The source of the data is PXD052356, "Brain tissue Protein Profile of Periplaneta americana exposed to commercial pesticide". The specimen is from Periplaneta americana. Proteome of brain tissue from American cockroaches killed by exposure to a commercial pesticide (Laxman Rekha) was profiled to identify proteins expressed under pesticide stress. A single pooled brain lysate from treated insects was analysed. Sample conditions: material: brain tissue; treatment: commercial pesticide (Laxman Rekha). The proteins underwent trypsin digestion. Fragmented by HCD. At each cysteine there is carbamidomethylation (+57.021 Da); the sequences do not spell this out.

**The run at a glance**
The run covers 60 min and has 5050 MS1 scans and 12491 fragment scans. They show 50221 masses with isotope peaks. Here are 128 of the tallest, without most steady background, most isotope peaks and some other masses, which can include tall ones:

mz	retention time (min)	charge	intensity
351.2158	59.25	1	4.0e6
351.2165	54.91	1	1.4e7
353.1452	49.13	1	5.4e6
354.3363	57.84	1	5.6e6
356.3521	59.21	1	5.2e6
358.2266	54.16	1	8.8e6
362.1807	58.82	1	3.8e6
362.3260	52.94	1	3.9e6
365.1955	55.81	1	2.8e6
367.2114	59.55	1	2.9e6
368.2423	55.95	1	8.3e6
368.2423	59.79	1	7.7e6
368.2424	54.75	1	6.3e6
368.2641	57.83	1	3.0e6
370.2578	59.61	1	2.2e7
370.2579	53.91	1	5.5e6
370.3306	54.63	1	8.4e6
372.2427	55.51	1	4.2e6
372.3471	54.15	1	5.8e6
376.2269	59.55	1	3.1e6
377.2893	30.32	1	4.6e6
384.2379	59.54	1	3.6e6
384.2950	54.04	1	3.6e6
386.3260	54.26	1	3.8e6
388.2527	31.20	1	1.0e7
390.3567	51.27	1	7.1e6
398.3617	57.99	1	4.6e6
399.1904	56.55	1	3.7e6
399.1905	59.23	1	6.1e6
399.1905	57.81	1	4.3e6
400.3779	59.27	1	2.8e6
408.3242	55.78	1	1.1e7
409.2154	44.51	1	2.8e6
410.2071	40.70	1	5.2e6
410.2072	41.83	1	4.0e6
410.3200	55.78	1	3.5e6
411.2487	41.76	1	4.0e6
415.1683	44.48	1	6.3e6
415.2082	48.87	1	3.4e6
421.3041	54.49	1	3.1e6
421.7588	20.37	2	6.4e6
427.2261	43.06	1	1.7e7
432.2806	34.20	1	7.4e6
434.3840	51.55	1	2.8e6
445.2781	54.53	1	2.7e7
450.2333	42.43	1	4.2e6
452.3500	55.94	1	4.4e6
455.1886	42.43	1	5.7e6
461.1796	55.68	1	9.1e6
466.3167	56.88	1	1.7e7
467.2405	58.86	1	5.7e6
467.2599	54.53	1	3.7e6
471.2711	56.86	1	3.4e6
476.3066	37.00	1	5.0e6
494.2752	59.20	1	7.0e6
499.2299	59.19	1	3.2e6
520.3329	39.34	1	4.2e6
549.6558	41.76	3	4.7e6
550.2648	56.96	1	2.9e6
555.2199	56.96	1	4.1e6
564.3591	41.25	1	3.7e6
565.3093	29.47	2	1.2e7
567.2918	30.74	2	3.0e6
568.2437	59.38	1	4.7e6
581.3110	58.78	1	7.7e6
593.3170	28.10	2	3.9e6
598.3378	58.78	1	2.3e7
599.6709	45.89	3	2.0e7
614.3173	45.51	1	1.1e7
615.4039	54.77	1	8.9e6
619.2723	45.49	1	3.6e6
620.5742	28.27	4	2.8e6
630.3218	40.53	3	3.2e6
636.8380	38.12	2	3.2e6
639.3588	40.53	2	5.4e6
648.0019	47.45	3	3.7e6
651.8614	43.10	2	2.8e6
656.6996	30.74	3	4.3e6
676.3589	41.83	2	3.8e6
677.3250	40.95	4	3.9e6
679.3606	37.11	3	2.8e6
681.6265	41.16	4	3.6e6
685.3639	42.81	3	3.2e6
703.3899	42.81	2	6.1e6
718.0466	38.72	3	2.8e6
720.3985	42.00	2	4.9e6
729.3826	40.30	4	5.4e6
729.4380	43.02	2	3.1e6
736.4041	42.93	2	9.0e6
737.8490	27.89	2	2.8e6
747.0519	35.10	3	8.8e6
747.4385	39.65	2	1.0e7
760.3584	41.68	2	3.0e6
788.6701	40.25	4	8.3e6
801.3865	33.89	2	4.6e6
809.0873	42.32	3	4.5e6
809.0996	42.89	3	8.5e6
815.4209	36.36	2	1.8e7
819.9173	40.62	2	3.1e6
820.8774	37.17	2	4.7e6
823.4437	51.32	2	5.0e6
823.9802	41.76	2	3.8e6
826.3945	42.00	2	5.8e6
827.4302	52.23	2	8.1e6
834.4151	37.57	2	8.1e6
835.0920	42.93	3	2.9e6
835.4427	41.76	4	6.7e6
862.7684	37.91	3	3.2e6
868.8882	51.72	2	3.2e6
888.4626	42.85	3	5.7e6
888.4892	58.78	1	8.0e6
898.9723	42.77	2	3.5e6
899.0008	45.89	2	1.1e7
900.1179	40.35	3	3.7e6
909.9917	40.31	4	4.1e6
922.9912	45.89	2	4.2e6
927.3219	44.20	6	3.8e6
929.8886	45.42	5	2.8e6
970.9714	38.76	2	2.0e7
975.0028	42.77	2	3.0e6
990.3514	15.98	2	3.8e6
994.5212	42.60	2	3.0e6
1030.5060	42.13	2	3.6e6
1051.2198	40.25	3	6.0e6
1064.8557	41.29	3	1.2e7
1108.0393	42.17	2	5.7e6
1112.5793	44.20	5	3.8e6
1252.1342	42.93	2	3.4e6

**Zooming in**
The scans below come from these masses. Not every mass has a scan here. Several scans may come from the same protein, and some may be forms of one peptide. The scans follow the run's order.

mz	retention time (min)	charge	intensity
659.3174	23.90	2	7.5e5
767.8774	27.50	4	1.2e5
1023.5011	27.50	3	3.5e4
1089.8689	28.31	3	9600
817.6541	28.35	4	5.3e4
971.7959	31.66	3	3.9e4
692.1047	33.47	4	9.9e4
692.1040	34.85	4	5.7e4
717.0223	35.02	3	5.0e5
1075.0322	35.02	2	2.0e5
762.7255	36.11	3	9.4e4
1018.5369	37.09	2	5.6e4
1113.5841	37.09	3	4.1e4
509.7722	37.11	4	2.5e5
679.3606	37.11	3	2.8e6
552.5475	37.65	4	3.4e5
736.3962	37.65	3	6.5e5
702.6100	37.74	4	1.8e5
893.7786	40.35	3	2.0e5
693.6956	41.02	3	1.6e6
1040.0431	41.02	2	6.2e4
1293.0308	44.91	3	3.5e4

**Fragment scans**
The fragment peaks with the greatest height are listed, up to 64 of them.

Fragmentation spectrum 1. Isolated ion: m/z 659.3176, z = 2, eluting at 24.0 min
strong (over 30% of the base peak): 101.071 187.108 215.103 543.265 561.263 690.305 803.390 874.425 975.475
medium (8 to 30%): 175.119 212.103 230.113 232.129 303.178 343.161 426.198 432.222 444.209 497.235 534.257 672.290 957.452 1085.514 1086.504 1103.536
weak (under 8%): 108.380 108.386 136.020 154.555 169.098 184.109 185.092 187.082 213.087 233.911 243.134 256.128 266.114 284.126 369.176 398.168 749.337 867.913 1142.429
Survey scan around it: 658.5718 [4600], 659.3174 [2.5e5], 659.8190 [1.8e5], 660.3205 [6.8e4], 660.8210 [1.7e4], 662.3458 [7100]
Peptide matches:
1. DVQTALEEEQR	0.99
Peaks accounted for: 975.48 -> y8 | 803.39 -> y6 | 187.11 -> a2 | 874.43 -> y7 | 690.31 -> y5 | 543.27 -> y9-H2O²⁺ | 561.26 -> y4 | 215.10 -> b2 | 101.07 -> immonium Q | 303.18 -> y2 | 1103.54 -> y9 | 343.16 -> b3 | 426.20 -> b4-H2O | 432.22 -> y3 | 1086.50 -> y9-NH3 | 212.10 -> internal QT-H2O | 497.24 -> b5-H2O | 230.11 -> internal QT | 444.21 -> b4 | 175.12 -> y1 | 1085.51 -> y9-H2O | 672.29 -> y5-H2O | 243.13 -> internal LE

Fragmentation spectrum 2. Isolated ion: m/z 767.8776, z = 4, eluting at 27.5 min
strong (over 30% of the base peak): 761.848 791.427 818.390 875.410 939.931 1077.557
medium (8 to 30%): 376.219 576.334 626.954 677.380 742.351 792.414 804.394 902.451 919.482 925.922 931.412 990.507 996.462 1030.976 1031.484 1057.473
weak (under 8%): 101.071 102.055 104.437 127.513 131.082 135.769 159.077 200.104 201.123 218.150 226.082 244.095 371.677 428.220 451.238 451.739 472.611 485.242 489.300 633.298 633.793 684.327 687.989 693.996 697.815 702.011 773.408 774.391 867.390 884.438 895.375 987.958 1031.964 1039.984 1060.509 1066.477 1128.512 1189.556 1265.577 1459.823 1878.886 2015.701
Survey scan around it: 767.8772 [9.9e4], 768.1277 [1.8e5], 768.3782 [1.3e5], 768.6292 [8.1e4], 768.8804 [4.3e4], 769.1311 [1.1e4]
Peptide matches:
1. RQAEQELSDAHEQLNELSAQNTSISAAK	0.99
Peaks accounted for: 939.93 -> b16²⁺ | 818.39 -> b14²⁺ | 791.43 -> y8 | 875.41 -> b15²⁺ | 761.85 -> b13²⁺ | 1077.56 -> y11 | 1031.48 -> b18-NH3²⁺ | 919.48 -> y9 | 677.38 -> y7 | 626.95 -> b16³⁺ | 742.35 -> b6 | 996.46 -> b17²⁺ | 376.22 -> y4 | 902.45 -> y17²⁺ | 576.33 -> y6 | 931.41 -> b16-NH3²⁺ | 1030.98 -> b18-H2O²⁺ | 1057.47 -> b9 | 990.51 -> y10 | 1039.98 -> b18²⁺ | 244.10 -> internal NE | 1060.51 -> y11-NH3 | 697.82 -> b12²⁺ | 159.08 -> internal SA | 218.15 -> y2 | 987.96 -> b17-NH3²⁺ | 1265.58 -> b11 | 200.10 -> internal QA | 131.08 -> internal SA-CO | 633.30 -> b11²⁺ | 485.24 -> b4 | 1128.51 -> b10 | 101.07 -> immonium Q | 102.06 -> immonium E | 774.39 -> y8-NH3 | 489.30 -> y5 | 451.74 -> y9-NH3²⁺ | 226.08 -> internal NE-H2O | 371.68 -> b6²⁺ | 201.12 -> y2-NH3 | 773.41 -> y8-H2O | 1878.89 -> b16 | 451.24 -> y9-H2O²⁺ | 428.22 -> b7²⁺

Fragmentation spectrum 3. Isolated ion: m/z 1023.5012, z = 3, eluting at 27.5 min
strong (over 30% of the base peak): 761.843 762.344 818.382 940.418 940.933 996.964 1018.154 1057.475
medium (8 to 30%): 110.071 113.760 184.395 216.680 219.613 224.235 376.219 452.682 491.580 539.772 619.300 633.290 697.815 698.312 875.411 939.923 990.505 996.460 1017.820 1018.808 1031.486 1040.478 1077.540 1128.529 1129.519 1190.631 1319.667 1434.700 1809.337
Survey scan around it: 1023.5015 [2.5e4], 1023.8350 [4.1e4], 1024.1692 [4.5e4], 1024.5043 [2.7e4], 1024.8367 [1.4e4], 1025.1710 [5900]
Same neutral mass as scan 2, at another charge and at about the same time. Shared peaks include scan 2's b13²⁺, b14²⁺, b15²⁺, b16²⁺, b17²⁺, y4, y10 and y11.
Peptide matches:
1. RQAEQELSDAHEQLNELSAQNTSISAAK	0.90
Peaks accounted for: 762.34 -> b13²⁺+i | 761.84 -> b13²⁺ | 1057.48 -> b9 | 818.38 -> b14²⁺ | 376.22 -> y4 | 1077.54 -> y11 | 110.07 -> immonium H | 990.51 -> y10 | 939.92 -> b16²⁺ | 1190.63 -> y12 | 875.41 -> b15²⁺ | 698.31 -> b12²⁺+i | 1319.67 -> y13 | 697.82 -> b12²⁺ | 1031.49 -> b18-NH3²⁺ | 1017.82 -> prec-NH3³⁺ | 1128.53 -> b10 | 633.29 -> b11²⁺ | 1040.48 -> b9-NH3 | 996.46 -> b17²⁺

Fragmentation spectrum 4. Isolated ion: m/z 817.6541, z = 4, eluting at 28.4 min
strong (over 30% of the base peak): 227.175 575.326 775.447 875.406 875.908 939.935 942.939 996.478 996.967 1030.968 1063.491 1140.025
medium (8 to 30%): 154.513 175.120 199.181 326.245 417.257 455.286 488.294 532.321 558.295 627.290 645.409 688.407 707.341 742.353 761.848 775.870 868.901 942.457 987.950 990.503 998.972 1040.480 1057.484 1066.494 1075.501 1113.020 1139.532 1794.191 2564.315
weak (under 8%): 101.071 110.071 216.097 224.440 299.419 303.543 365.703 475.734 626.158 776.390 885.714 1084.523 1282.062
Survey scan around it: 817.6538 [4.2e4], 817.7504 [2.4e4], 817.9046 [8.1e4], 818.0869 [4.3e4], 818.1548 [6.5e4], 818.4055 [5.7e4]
Relative to scan 3, the neutral mass is about 199.11 Da heavier. Shared peaks include scan 3's b9, b13²⁺, b15²⁺, b16²⁺ and b17²⁺. Shifted by that mass: scan 3's y4 to 575.33 (y5 here).
Peptide matches:
1. RQAEQELSDAHEQLNELSAQNTSISAAK[+43.0058]R	0.90
Peaks accounted for: 939.94 -> b16²⁺ | 575.33 -> y5 | 775.45 -> y7 | 996.48 -> b17²⁺ | 875.91 -> b15²⁺+i | 1030.97 -> b18-H2O²⁺ | 875.41 -> b15²⁺ | 1140.03 -> b20²⁺+i | 688.41 -> y6 | 742.35 -> b6 | 488.29 -> y4 | 761.85 -> b13²⁺ | 942.46 -> b8 | 1057.48 -> b9 | 1066.49 -> b19-H2O²⁺ | 1139.53 -> b20²⁺ | 1075.50 -> b19²⁺ | 175.12 -> y1 | 1040.48 -> b9-NH3 | 417.26 -> y3 | 558.30 -> y5-NH3 | 987.95 -> b17-NH3²⁺ | 110.07 -> immonium H | 101.07 -> immonium Q | 1282.06 -> b23-NH3²⁺ | 216.10 -> internal NT

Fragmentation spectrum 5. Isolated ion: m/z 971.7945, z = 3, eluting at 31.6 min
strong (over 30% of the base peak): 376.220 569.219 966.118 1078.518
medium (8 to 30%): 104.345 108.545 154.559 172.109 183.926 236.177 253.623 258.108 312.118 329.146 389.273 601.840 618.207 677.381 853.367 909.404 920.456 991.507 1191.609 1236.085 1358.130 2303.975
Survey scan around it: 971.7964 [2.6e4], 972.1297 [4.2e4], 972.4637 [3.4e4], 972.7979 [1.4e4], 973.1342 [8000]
Peptide matches:
1. QAEQELSDAHEQLNELSAQN[+0.9840]TSISAAK	0.85
Peaks accounted for: 1078.52 -> y11 | 376.22 -> y4 | 569.22 -> b5-NH3 | 966.12 -> prec-NH3³⁺ | 1191.61 -> y12 | 853.37 -> b15-NH3²⁺ | 329.15 -> b3 | 258.11 -> internal EQ | 677.38 -> y7 | 312.12 -> b3-NH3 | 991.51 -> y10 | 172.11 -> a2 | 909.40 -> b16-H2O²⁺ | 920.46 -> y9

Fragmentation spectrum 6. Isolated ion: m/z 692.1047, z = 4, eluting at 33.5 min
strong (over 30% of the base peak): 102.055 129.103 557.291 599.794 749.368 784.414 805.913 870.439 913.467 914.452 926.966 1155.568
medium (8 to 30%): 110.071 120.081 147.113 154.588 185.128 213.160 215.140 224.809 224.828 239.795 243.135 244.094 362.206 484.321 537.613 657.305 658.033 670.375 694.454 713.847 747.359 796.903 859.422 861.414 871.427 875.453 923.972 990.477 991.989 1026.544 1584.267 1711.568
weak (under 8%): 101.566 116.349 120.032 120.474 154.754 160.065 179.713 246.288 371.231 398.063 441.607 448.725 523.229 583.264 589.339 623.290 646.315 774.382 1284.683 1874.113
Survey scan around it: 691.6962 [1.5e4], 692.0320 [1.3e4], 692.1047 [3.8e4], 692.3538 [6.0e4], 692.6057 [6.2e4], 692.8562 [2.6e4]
Peptide matches:
1. KLEADINELEIALDHAN[+0.9840]KANAESQK	0.98
Peaks accounted for: 913.47 -> b8 | 749.37 -> y14²⁺ | 805.91 -> y15²⁺ | 870.44 -> y16²⁺ | 102.06 -> immonium E | 129.10 -> y1-H2O | 1155.57 -> b10 | 926.97 -> y17²⁺ | 557.29 -> b5 | 784.41 -> b7 | 599.79 -> y11²⁺ | 713.85 -> y13²⁺ | 861.41 -> y16-H2O²⁺ | 670.38 -> b6 | 362.21 -> y3 | 990.48 -> y9 | 657.31 -> y12²⁺ | 1026.54 -> b9 | 215.14 -> internal LE-CO | 875.45 -> y8 | 243.14 -> internal LE | 244.09 -> internal NE | 537.61 -> y15³⁺ | 796.90 -> y15-H2O²⁺ | 747.36 -> y7 | 110.07 -> immonium H | 185.13 -> internal IA | 147.11 -> y1 | 448.73 -> b8-NH3²⁺ | 371.23 -> b3

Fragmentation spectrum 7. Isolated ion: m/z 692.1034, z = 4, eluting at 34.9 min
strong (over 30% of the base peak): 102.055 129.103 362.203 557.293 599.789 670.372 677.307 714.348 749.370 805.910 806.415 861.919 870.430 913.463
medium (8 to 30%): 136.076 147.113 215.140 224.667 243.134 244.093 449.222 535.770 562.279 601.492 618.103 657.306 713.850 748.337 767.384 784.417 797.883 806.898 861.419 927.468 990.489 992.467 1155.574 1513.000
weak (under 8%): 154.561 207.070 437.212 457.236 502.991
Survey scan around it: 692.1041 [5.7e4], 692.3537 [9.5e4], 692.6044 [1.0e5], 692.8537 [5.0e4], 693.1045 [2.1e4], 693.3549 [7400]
Same precursor as scan 6. A modification may sit on another residue here, which would move the fragments between the two sites. Recurring here: scan 6's y3, y9, y11²⁺, y12²⁺, y13²⁺, y14²⁺, y15²⁺ and y16²⁺.
Peptide matches:
1. KLEADINELEIALDHANKAN[+0.9840]AESQK	0.98
Peaks accounted for: 913.46 -> b8 | 806.42 -> y15²⁺+i | 749.37 -> y14²⁺ | 805.91 -> y15²⁺ | 870.43 -> y16²⁺ | 670.37 -> b6 | 129.10 -> y1-H2O | 102.06 -> immonium E | 861.92 -> y16-NH3²⁺ | 557.29 -> b5 | 362.20 -> y3 | 599.79 -> y11²⁺ | 677.31 -> y6 | 748.34 -> y7 | 562.28 -> y5 | 244.09 -> internal NE | 784.42 -> b7 | 243.13 -> internal LE | 1155.57 -> b10 | 861.42 -> y16-H2O²⁺ | 215.14 -> internal LE-CO | 767.38 -> b7-NH3 | 657.31 -> y12²⁺ | 713.85 -> y13²⁺ | 990.49 -> y9 | 147.11 -> y1 | 437.21 -> internal ALDH | 457.24 -> b8²⁺

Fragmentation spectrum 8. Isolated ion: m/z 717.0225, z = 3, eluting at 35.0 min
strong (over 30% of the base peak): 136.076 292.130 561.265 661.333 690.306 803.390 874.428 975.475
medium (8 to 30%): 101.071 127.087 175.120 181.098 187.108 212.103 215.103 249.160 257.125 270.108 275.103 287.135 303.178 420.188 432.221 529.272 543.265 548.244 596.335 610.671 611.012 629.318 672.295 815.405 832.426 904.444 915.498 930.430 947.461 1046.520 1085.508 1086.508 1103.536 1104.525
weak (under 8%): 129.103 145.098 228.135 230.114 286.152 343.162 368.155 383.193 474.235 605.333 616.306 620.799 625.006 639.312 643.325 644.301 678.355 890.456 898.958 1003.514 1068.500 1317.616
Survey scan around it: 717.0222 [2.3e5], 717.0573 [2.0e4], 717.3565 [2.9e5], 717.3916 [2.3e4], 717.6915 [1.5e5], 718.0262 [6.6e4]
Compared with scan 1, the neutral mass is about 831.43 Da heavier. The peaks in common include scan 1's y2, y3, y4, y5, y6, y7, y8 and y9. Shifted by that mass: that scan's b2 to 1046.52 (b8 here).
Peptide matches:
1. YQQQLK[+43.0058]DVQTALEEEQR	0.90
Peaks accounted for: 803.39 -> y6 | 975.48 -> y8 | 690.31 -> y5 | 874.43 -> y7 | 136.08 -> immonium Y | 561.27 -> y4 | 292.13 -> b2 | 661.33 -> b5 | 1103.54 -> y9 | 303.18 -> y2 | 101.07 -> immonium Q | 1086.51 -> y9-NH3 | 187.11 -> internal DV-CO | 548.24 -> b4 | 212.10 -> internal QT-H2O | 257.13 -> internal QQ | 947.46 -> b7 | 432.22 -> y3 | 930.43 -> b7-NH3 | 175.12 -> y1 | 815.41 -> b6-NH3 | 543.27 -> y9-H2O²⁺ | 672.30 -> y5-H2O | 832.43 -> b6 | 287.14 -> internal K[+43.0058]D | 275.10 -> b2-NH3 | 215.10 -> internal DV | 420.19 -> b3 | 629.32 -> b10-H2O²⁺ | 1046.52 -> b8 | 644.30 -> b5-NH3 | 474.24 -> b7²⁺ | 286.15 -> y2-NH3 | 1317.62 -> y11 | 643.33 -> b5-H2O | 230.11 -> internal QT | 228.14 -> internal VQ | 343.16 -> internal DVQ

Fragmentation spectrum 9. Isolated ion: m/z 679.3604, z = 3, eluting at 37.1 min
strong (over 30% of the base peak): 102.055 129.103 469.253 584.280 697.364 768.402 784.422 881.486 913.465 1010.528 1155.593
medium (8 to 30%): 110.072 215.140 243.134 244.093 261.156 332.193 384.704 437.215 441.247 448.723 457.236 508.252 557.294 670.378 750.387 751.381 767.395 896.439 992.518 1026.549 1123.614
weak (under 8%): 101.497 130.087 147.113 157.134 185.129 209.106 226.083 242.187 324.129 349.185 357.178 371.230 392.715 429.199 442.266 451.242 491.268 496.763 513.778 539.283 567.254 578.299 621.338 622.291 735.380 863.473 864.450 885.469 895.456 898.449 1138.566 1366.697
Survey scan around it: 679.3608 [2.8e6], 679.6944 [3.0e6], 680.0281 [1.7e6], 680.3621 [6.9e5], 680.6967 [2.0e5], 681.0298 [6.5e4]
Against scan 7, the neutral mass is about 729.33 Da lighter. Recurring here: scan 7's b5, b6, b7, b8, b8²⁺, b10 and y1. Moved by the same mass, divided by the ion's charge: that scan's y9 to 261.16 (y2 here), y13²⁺ to 349.19 (y6²⁺ here), y14²⁺ to 384.70 (y7²⁺ here), y15²⁺ to 441.25 (y8²⁺ here).
Peptide matches:
1. KLEADINELEIALDHANK	0.99
Peaks accounted for: 913.47 -> b8 | 768.40 -> y7 | 881.49 -> y8 | 1010.53 -> y9 | 697.36 -> y6 | 1155.59 -> b10 | 129.10 -> y1-H2O | 102.06 -> immonium E | 469.25 -> y4 | 784.42 -> b7 | 584.28 -> y5 | 670.38 -> b6 | 557.29 -> b5 | 1026.55 -> b9 | 457.24 -> b8²⁺ | 243.13 -> internal LE | 992.52 -> y9-H2O | 244.09 -> internal NE | 896.44 -> b8-NH3 | 750.39 -> y7-H2O | 1123.61 -> y10 | 441.25 -> y8²⁺ | 215.14 -> internal LE-CO | 261.16 -> y2 | 437.22 -> internal ALDH | 332.19 -> y3 | 448.72 -> b8-NH3²⁺ | 384.70 -> y7²⁺ | 751.38 -> y7-NH3 | 767.40 -> b7-NH3 | 110.07 -> immonium H | 371.23 -> b3 | 147.11 -> y1 | 429.20 -> internal LEAD | 496.76 -> y9-H2O²⁺ | 357.18 -> internal INE | 1138.57 -> b10-NH3 | 863.47 -> y8-H2O | 442.27 -> b4 | 392.72 -> b7²⁺ | 242.19 -> b2 | 539.28 -> b5-H2O | 130.09 -> y1-NH3 | 185.13 -> internal IA | 578.30 -> b10²⁺ | 324.13 -> internal DHA | 349.19 -> y6²⁺ | 157.13 -> internal IA-CO | 567.25 -> y5-NH3 | 895.46 -> b8-H2O | 513.78 -> b9²⁺ | 885.47 -> a8 | 1366.70 -> y12 | 209.11 -> internal HA | 226.08 -> internal NE-H2O | 451.24 -> y4-H2O

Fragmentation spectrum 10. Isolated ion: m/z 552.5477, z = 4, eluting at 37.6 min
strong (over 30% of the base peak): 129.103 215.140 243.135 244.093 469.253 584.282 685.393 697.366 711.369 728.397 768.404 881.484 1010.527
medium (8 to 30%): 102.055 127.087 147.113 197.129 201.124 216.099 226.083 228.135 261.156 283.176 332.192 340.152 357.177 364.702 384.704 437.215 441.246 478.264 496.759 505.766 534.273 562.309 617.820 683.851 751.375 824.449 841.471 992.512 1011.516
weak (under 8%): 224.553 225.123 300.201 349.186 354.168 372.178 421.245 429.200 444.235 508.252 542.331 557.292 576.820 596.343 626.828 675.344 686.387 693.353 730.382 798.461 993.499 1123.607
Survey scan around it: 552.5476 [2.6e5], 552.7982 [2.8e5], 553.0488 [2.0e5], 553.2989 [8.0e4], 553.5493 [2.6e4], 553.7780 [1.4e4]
Peptide matches:
1. KK[+43.0058]LEADINELEIALDHANK	0.45
2. K[+43.0058]KLEADINELEIALDHANK	0.25
3. [+43.0058]-KKLEADINELEIALDHANK	0.20
Peaks accounted for (top candidate): 768.40 -> y7 | 728.40 -> b6 | 881.48 -> y8 | 215.14 -> internal LE-CO | 243.14 -> internal LE | 244.09 -> internal NE | 697.37 -> y6 | 711.37 -> b6-NH3 | 1010.53 -> y9 | 584.28 -> y5 | 129.10 -> y1-H2O | 469.25 -> y4 | 496.76 -> y9-H2O²⁺ | 357.18 -> internal INE | 384.70 -> y7²⁺ | 441.25 -> y8²⁺ | 102.06 -> immonium E | 261.16 -> y2 | 562.31 -> y10²⁺ | 216.10 -> internal NE-CO | 364.70 -> b6²⁺ | 683.85 -> y12²⁺ | 283.18 -> b2-NH3 | 505.77 -> y9²⁺ | 751.38 -> y7-NH3 | 824.45 -> b7-NH3 | 841.47 -> b7 | 332.19 -> y3 | 147.11 -> y1 | 226.08 -> internal NE-H2O | 478.26 -> b8²⁺ | 992.51 -> y9-H2O | 534.27 -> b9-NH3²⁺ | 617.82 -> y11-H2O²⁺ | 228.14 -> internal IN | 437.22 -> internal ALDH | 596.34 -> b5-NH3 | 372.18 -> internal ELE | 626.83 -> y11²⁺ | 429.20 -> internal LEAD | 1123.61 -> y10 | 421.25 -> b7²⁺ | 300.20 -> b2 | 225.12 -> internal LE-H2O | 349.19 -> y6²⁺ | 542.33 -> b4 | 354.17 -> internal ELE-H2O | 993.50 -> y9-NH3 | 675.34 -> y12-NH3²⁺

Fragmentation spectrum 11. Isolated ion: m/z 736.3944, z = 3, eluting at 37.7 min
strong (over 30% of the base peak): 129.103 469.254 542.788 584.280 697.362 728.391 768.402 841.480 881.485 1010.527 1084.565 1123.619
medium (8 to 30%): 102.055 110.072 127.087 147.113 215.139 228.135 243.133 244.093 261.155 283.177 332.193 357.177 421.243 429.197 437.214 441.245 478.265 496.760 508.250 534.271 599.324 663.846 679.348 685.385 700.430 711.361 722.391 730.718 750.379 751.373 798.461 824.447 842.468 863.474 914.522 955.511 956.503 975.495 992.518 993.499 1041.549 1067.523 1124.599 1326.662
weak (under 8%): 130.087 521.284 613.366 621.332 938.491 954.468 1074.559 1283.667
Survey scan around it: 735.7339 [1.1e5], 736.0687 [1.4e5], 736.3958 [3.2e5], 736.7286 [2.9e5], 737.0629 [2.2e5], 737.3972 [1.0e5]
Peptide matches:
1. K[+43.0058]KLEADINELEIALDHANK	0.35
2. KK[+43.0058]LEADINELEIALDHANK	0.35
3. [+43.0058]-KKLEADINELEIALDHANK	0.15
Peaks accounted for (top candidate): 768.40 -> y7 | 881.49 -> y8 | 1010.53 -> y9 | 697.36 -> y6 | 542.79 -> b9²⁺ | 469.25 -> y4 | 1084.57 -> b9 | 129.10 -> y1-H2O | 728.39 -> b6 | 1123.62 -> y10 | 584.28 -> y5 | 841.48 -> b7 | 244.09 -> internal NE | 955.51 -> b8 | 102.06 -> immonium E | 283.18 -> b2-NH3 | 992.52 -> y9-H2O | 243.13 -> internal LE | 332.19 -> y3 | 478.27 -> b8²⁺ | 534.27 -> b9-NH3²⁺ | 679.35 -> y6-H2O | 751.37 -> y7-NH3 | 261.16 -> y2 | 750.38 -> y7-H2O | 441.25 -> y8²⁺ | 215.14 -> internal LE-CO | 1067.52 -> b9-NH3 | 663.85 -> b11²⁺ | 357.18 -> internal INE | 437.21 -> internal ALDH | 711.36 -> b6-NH3 | 147.11 -> y1 | 993.50 -> y9-NH3 | 599.32 -> b10²⁺ | 110.07 -> immonium H | 730.72 -> prec-NH3³⁺ | 496.76 -> y9-H2O²⁺ | 863.47 -> y8-H2O | 824.45 -> b7-NH3 | 228.14 -> internal IN | 429.20 -> internal LEAD | 421.24 -> b7²⁺ | 130.09 -> y1-NH3 | 938.49 -> b16²⁺ | 613.37 -> b5

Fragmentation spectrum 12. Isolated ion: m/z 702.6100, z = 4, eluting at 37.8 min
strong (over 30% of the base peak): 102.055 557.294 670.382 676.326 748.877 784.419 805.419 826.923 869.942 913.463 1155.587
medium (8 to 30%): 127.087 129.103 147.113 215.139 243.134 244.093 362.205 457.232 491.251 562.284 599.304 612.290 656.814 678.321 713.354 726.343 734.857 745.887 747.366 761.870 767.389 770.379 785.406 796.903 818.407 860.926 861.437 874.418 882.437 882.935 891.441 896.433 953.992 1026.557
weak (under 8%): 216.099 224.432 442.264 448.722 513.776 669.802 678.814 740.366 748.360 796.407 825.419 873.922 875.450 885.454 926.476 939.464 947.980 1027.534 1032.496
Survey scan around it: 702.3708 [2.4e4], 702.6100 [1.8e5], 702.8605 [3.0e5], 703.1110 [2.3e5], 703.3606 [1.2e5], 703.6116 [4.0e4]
Peptide matches:
1. KLEADINELEIALDHANK[+43.0058]ANAESQK	0.45
Peaks accounted for: 913.46 -> b8 | 784.42 -> b7 | 557.29 -> b5 | 1155.59 -> b10 | 102.06 -> immonium E | 670.38 -> b6 | 826.92 -> y15²⁺ | 676.33 -> y6 | 770.38 -> y14²⁺ | 882.94 -> y16-NH3²⁺ | 761.87 -> y14-NH3²⁺ | 129.10 -> y1-H2O | 457.23 -> b8²⁺ | 362.21 -> y3 | 243.13 -> internal LE | 747.37 -> y7 | 1026.56 -> b9 | 818.41 -> y15-NH3²⁺ | 891.44 -> y16²⁺ | 215.14 -> internal LE-CO | 713.35 -> y19³⁺ | 882.44 -> y16-H2O²⁺ | 491.25 -> y4 | 726.34 -> y13-NH3²⁺ | 896.43 -> b8-NH3 | 562.28 -> y5 | 244.09 -> internal NE | 767.39 -> b7-NH3 | 147.11 -> y1 | 734.86 -> y13²⁺ | 678.32 -> y12²⁺ | 612.29 -> y11-NH3²⁺ | 669.80 -> y12-NH3²⁺ | 947.98 -> y17²⁺ | 442.26 -> b4 | 448.72 -> b8-NH3²⁺ | 939.46 -> y17-NH3²⁺ | 513.78 -> b9²⁺ | 216.10 -> internal SQ | 1032.50 -> y9

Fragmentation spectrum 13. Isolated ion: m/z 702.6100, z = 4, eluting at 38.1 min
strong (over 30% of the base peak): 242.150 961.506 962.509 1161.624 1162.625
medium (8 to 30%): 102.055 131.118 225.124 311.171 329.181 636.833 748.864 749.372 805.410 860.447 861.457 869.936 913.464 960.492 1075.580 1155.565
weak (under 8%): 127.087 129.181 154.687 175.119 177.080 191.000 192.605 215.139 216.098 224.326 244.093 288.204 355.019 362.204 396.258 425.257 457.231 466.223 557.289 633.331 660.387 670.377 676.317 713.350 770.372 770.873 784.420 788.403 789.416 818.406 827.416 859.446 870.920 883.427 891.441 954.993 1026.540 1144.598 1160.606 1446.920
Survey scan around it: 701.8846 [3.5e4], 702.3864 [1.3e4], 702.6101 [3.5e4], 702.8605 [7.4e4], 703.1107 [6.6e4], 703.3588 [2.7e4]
Peptide matches:
1. KLEADINELEIALDHANK[+43.0058]ANAESQK	0.25
Peaks accounted for: 913.46 -> b8 | 749.37 -> b20³⁺ | 102.06 -> immonium E | 1155.57 -> b10 | 670.38 -> b6 | 557.29 -> b5 | 770.87 -> y14²⁺+i | 784.42 -> b7 | 818.41 -> y15-NH3²⁺ | 713.35 -> y19³⁺ | 362.20 -> y3 | 1026.54 -> b9 | 676.32 -> y6 | 891.44 -> y16²⁺ | 770.37 -> y14²⁺ | 457.23 -> b8²⁺

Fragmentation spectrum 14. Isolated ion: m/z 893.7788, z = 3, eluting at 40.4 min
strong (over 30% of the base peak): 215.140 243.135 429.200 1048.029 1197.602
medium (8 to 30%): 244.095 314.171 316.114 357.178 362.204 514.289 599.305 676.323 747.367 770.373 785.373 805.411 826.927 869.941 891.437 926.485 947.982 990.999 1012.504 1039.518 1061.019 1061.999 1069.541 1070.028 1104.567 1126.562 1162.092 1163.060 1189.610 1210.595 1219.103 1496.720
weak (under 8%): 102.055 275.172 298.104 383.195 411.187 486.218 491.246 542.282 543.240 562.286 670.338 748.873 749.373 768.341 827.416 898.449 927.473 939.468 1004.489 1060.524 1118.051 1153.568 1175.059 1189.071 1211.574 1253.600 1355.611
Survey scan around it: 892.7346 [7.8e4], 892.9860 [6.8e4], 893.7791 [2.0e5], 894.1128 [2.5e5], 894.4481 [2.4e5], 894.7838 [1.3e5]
Peptide matches: none found

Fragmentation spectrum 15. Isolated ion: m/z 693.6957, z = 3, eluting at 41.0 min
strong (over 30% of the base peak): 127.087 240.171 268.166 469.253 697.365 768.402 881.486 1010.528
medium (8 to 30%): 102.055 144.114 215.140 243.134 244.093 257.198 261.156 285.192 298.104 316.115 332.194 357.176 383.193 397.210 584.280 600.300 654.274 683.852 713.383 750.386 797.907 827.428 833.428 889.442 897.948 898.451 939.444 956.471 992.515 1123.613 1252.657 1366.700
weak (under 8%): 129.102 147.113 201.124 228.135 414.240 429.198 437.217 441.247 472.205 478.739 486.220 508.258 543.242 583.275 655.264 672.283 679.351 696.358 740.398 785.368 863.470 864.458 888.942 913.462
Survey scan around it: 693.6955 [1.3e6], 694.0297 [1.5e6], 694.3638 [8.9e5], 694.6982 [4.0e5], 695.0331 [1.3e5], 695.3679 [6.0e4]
Compared with scan 9, the neutral mass is about 43.01 Da heavier. The peaks in common include scan 9's y5, y6, y7, y8, y8²⁺, y9, y10 and y12. Moved by the same mass: that scan's b2 to 285.19, b3 to 414.24, b5 to 600.30, b6 to 713.38, b7 to 827.43.
Peptide matches:
1. [+43.0058]-KLEADINELEIALDHANK	0.75
2. K[+43.0058]LEADINELEIALDHANK	0.15
Peaks accounted for (top candidate): 768.40 -> y7 | 1010.53 -> y9 | 881.49 -> y8 | 268.17 -> b2-NH3 | 697.37 -> y6 | 469.25 -> y4 | 1123.61 -> y10 | 584.28 -> y5 | 102.06 -> immonium E | 257.20 -> a2 | 144.11 -> a1 | 244.09 -> internal NE | 956.47 -> b8 | 600.30 -> b5 | 316.12 -> internal EAD | 243.13 -> internal LE | 898.45 -> y16²⁺+i | 833.43 -> y15²⁺ | 397.21 -> b3-NH3 | 683.85 -> y12²⁺ | 1366.70 -> y12 | 897.95 -> y16²⁺ | 261.16 -> y2 | 992.52 -> y9-H2O | 215.14 -> internal LE-CO | 357.18 -> internal INE | 889.44 -> y16-NH3²⁺ | 827.43 -> b7 | 1252.66 -> y11 | 285.19 -> b2 | 332.19 -> y3 | 750.39 -> y7-H2O | 298.10 -> internal EAD-H2O | 797.91 -> y14²⁺ | 713.38 -> b6 | 939.44 -> b8-NH3 | 583.28 -> b5-NH3 | 478.74 -> b8²⁺ | 129.10 -> y1-H2O | 441.25 -> y8²⁺ | 740.40 -> y13²⁺ | 696.36 -> b6-NH3 | 888.94 -> y16-H2O²⁺ | 437.22 -> internal ALDH | 147.11 -> y1 | 429.20 -> internal LEAD | 679.35 -> y6-H2O | 863.47 -> y8-H2O | 472.21 -> internal DINE | 414.24 -> b3 | 486.22 -> internal NELE | 864.46 -> y8-NH3 | 228.14 -> internal IN

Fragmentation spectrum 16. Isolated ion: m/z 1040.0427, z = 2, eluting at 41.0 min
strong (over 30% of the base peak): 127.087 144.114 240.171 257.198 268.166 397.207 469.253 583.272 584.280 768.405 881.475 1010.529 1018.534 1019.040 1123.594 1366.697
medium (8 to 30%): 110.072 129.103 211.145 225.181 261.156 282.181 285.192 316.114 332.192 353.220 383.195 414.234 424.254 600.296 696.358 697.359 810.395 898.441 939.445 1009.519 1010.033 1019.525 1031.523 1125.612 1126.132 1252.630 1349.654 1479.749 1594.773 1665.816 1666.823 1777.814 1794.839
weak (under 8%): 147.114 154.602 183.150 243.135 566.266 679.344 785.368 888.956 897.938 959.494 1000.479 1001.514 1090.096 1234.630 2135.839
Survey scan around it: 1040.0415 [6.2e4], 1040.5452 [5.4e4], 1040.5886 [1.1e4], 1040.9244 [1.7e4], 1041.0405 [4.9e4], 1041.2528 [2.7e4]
Against scan 9, this peptide measures about 43.01 Da heavier. The peaks in common include scan 9's y4, y5, y6, y7, y8, y9, y10 and y12. Shifted by that mass: scan 9's b2 to 285.19, b3 to 414.23, b5 to 600.30.
Peptide matches:
1. K[+43.0058]LEADINELEIALDHANK	0.90
Peaks accounted for: 1366.70 -> y12 | 1010.53 -> y9 | 469.25 -> y4 | 768.41 -> y7 | 268.17 -> b2-NH3 | 584.28 -> y5 | 1123.59 -> y10 | 397.21 -> b3-NH3 | 583.27 -> b5-NH3 | 257.20 -> a2 | 881.48 -> y8 | 144.11 -> a1 | 285.19 -> b2 | 1252.63 -> y11 | 697.36 -> y6 | 261.16 -> y2 | 1031.52 -> prec-NH3²⁺ | 316.11 -> internal EAD | 939.45 -> b8-NH3 | 696.36 -> b6-NH3 | 332.19 -> y3 | 600.30 -> b5 | 414.23 -> b3 | 129.10 -> y1-H2O | 110.07 -> immonium H | 1665.82 -> y15 | 1349.65 -> y12-NH3 | 810.40 -> b7-NH3 | 888.96 -> y16-H2O²⁺ | 243.14 -> internal LE | 566.27 -> y5-H2O | 147.11 -> y1 | 1234.63 -> y11-H2O | 679.34 -> y6-H2O | 897.94 -> y16²⁺

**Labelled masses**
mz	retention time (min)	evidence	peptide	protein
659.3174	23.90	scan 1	DVQTALEEEQR	Myosin heavy chain, muscle (A0ABQ8SHU0)
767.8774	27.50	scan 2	RQAEQELSDAHEQLNELSAQNTSISAAK	Myosin heavy chain, muscle (A0ABQ8SHU0)
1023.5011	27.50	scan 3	RQAEQELSDAHEQLNELSAQNTSISAAK	Myosin heavy chain, muscle (A0ABQ8SHU0)
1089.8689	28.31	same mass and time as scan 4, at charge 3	RQAEQELSDAHEQLNELSAQNTSISAAK[+43.0058]R	Myosin heavy chain, muscle (A0ABQ8SHU0)
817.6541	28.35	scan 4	RQAEQELSDAHEQLNELSAQNTSISAAK[+43.0058]R	Myosin heavy chain, muscle (A0ABQ8SHU0)
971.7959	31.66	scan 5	QAEQELSDAHEQLNELSAQN[+0.9840]TSISAAK	Myosin heavy chain, muscle (A0ABQ8SHU0)
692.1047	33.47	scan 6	KLEADINELEIALDHAN[+0.9840]KANAESQK	Myosin heavy chain, muscle (A0ABQ8SHU0)
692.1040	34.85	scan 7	KLEADINELEIALDHANKAN[+0.9840]AESQK	Myosin heavy chain, muscle (A0ABQ8SHU0)
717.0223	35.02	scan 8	YQQQLK[+43.0058]DVQTALEEEQR	Myosin heavy chain, muscle (A0ABQ8SHU0)
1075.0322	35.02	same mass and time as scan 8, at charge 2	YQQQLK[+43.0058]DVQTALEEEQR	Myosin heavy chain, muscle (A0ABQ8SHU0)
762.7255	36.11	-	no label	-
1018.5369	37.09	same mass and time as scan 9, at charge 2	KLEADINELEIALDHANK	Myosin heavy chain, muscle (A0ABQ8SHU0)
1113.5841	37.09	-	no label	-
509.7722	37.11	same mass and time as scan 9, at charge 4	KLEADINELEIALDHANK	Myosin heavy chain, muscle (A0ABQ8SHU0)
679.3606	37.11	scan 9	KLEADINELEIALDHANK	Myosin heavy chain, muscle (A0ABQ8SHU0)
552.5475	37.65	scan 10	KK[+43.0058]LEADINELEIALDHANK (site uncertain)	Myosin heavy chain, muscle (A0ABQ8SHU0)
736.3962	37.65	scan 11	K[+43.0058]KLEADINELEIALDHANK (site uncertain)	Myosin heavy chain, muscle (A0ABQ8SHU0)
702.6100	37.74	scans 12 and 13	KLEADINELEIALDHANK[+43.0058]ANAESQK (only a guess)	Myosin heavy chain, muscle (A0ABQ8SHU0), if the peptide is right
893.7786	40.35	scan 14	no label	-
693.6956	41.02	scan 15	[+43.0058]-KLEADINELEIALDHANK (site uncertain)	Myosin heavy chain, muscle (A0ABQ8SHU0)
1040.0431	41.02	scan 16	K[+43.0058]LEADINELEIALDHANK	Myosin heavy chain, muscle (A0ABQ8SHU0)
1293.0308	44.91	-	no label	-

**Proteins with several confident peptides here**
- Scans 1, 2, 3, 4, 5, 6, 7, 8, 9, 10, 11, 15 and 16: 8 peptides of Myosin heavy chain, muscle (ANN_16030, A0ABQ8SHU0). These scans cover residues 2300-2325, 2330-2346 and 2384-2412 of its 2648 residues. Scans 12 and 13 may belong here too.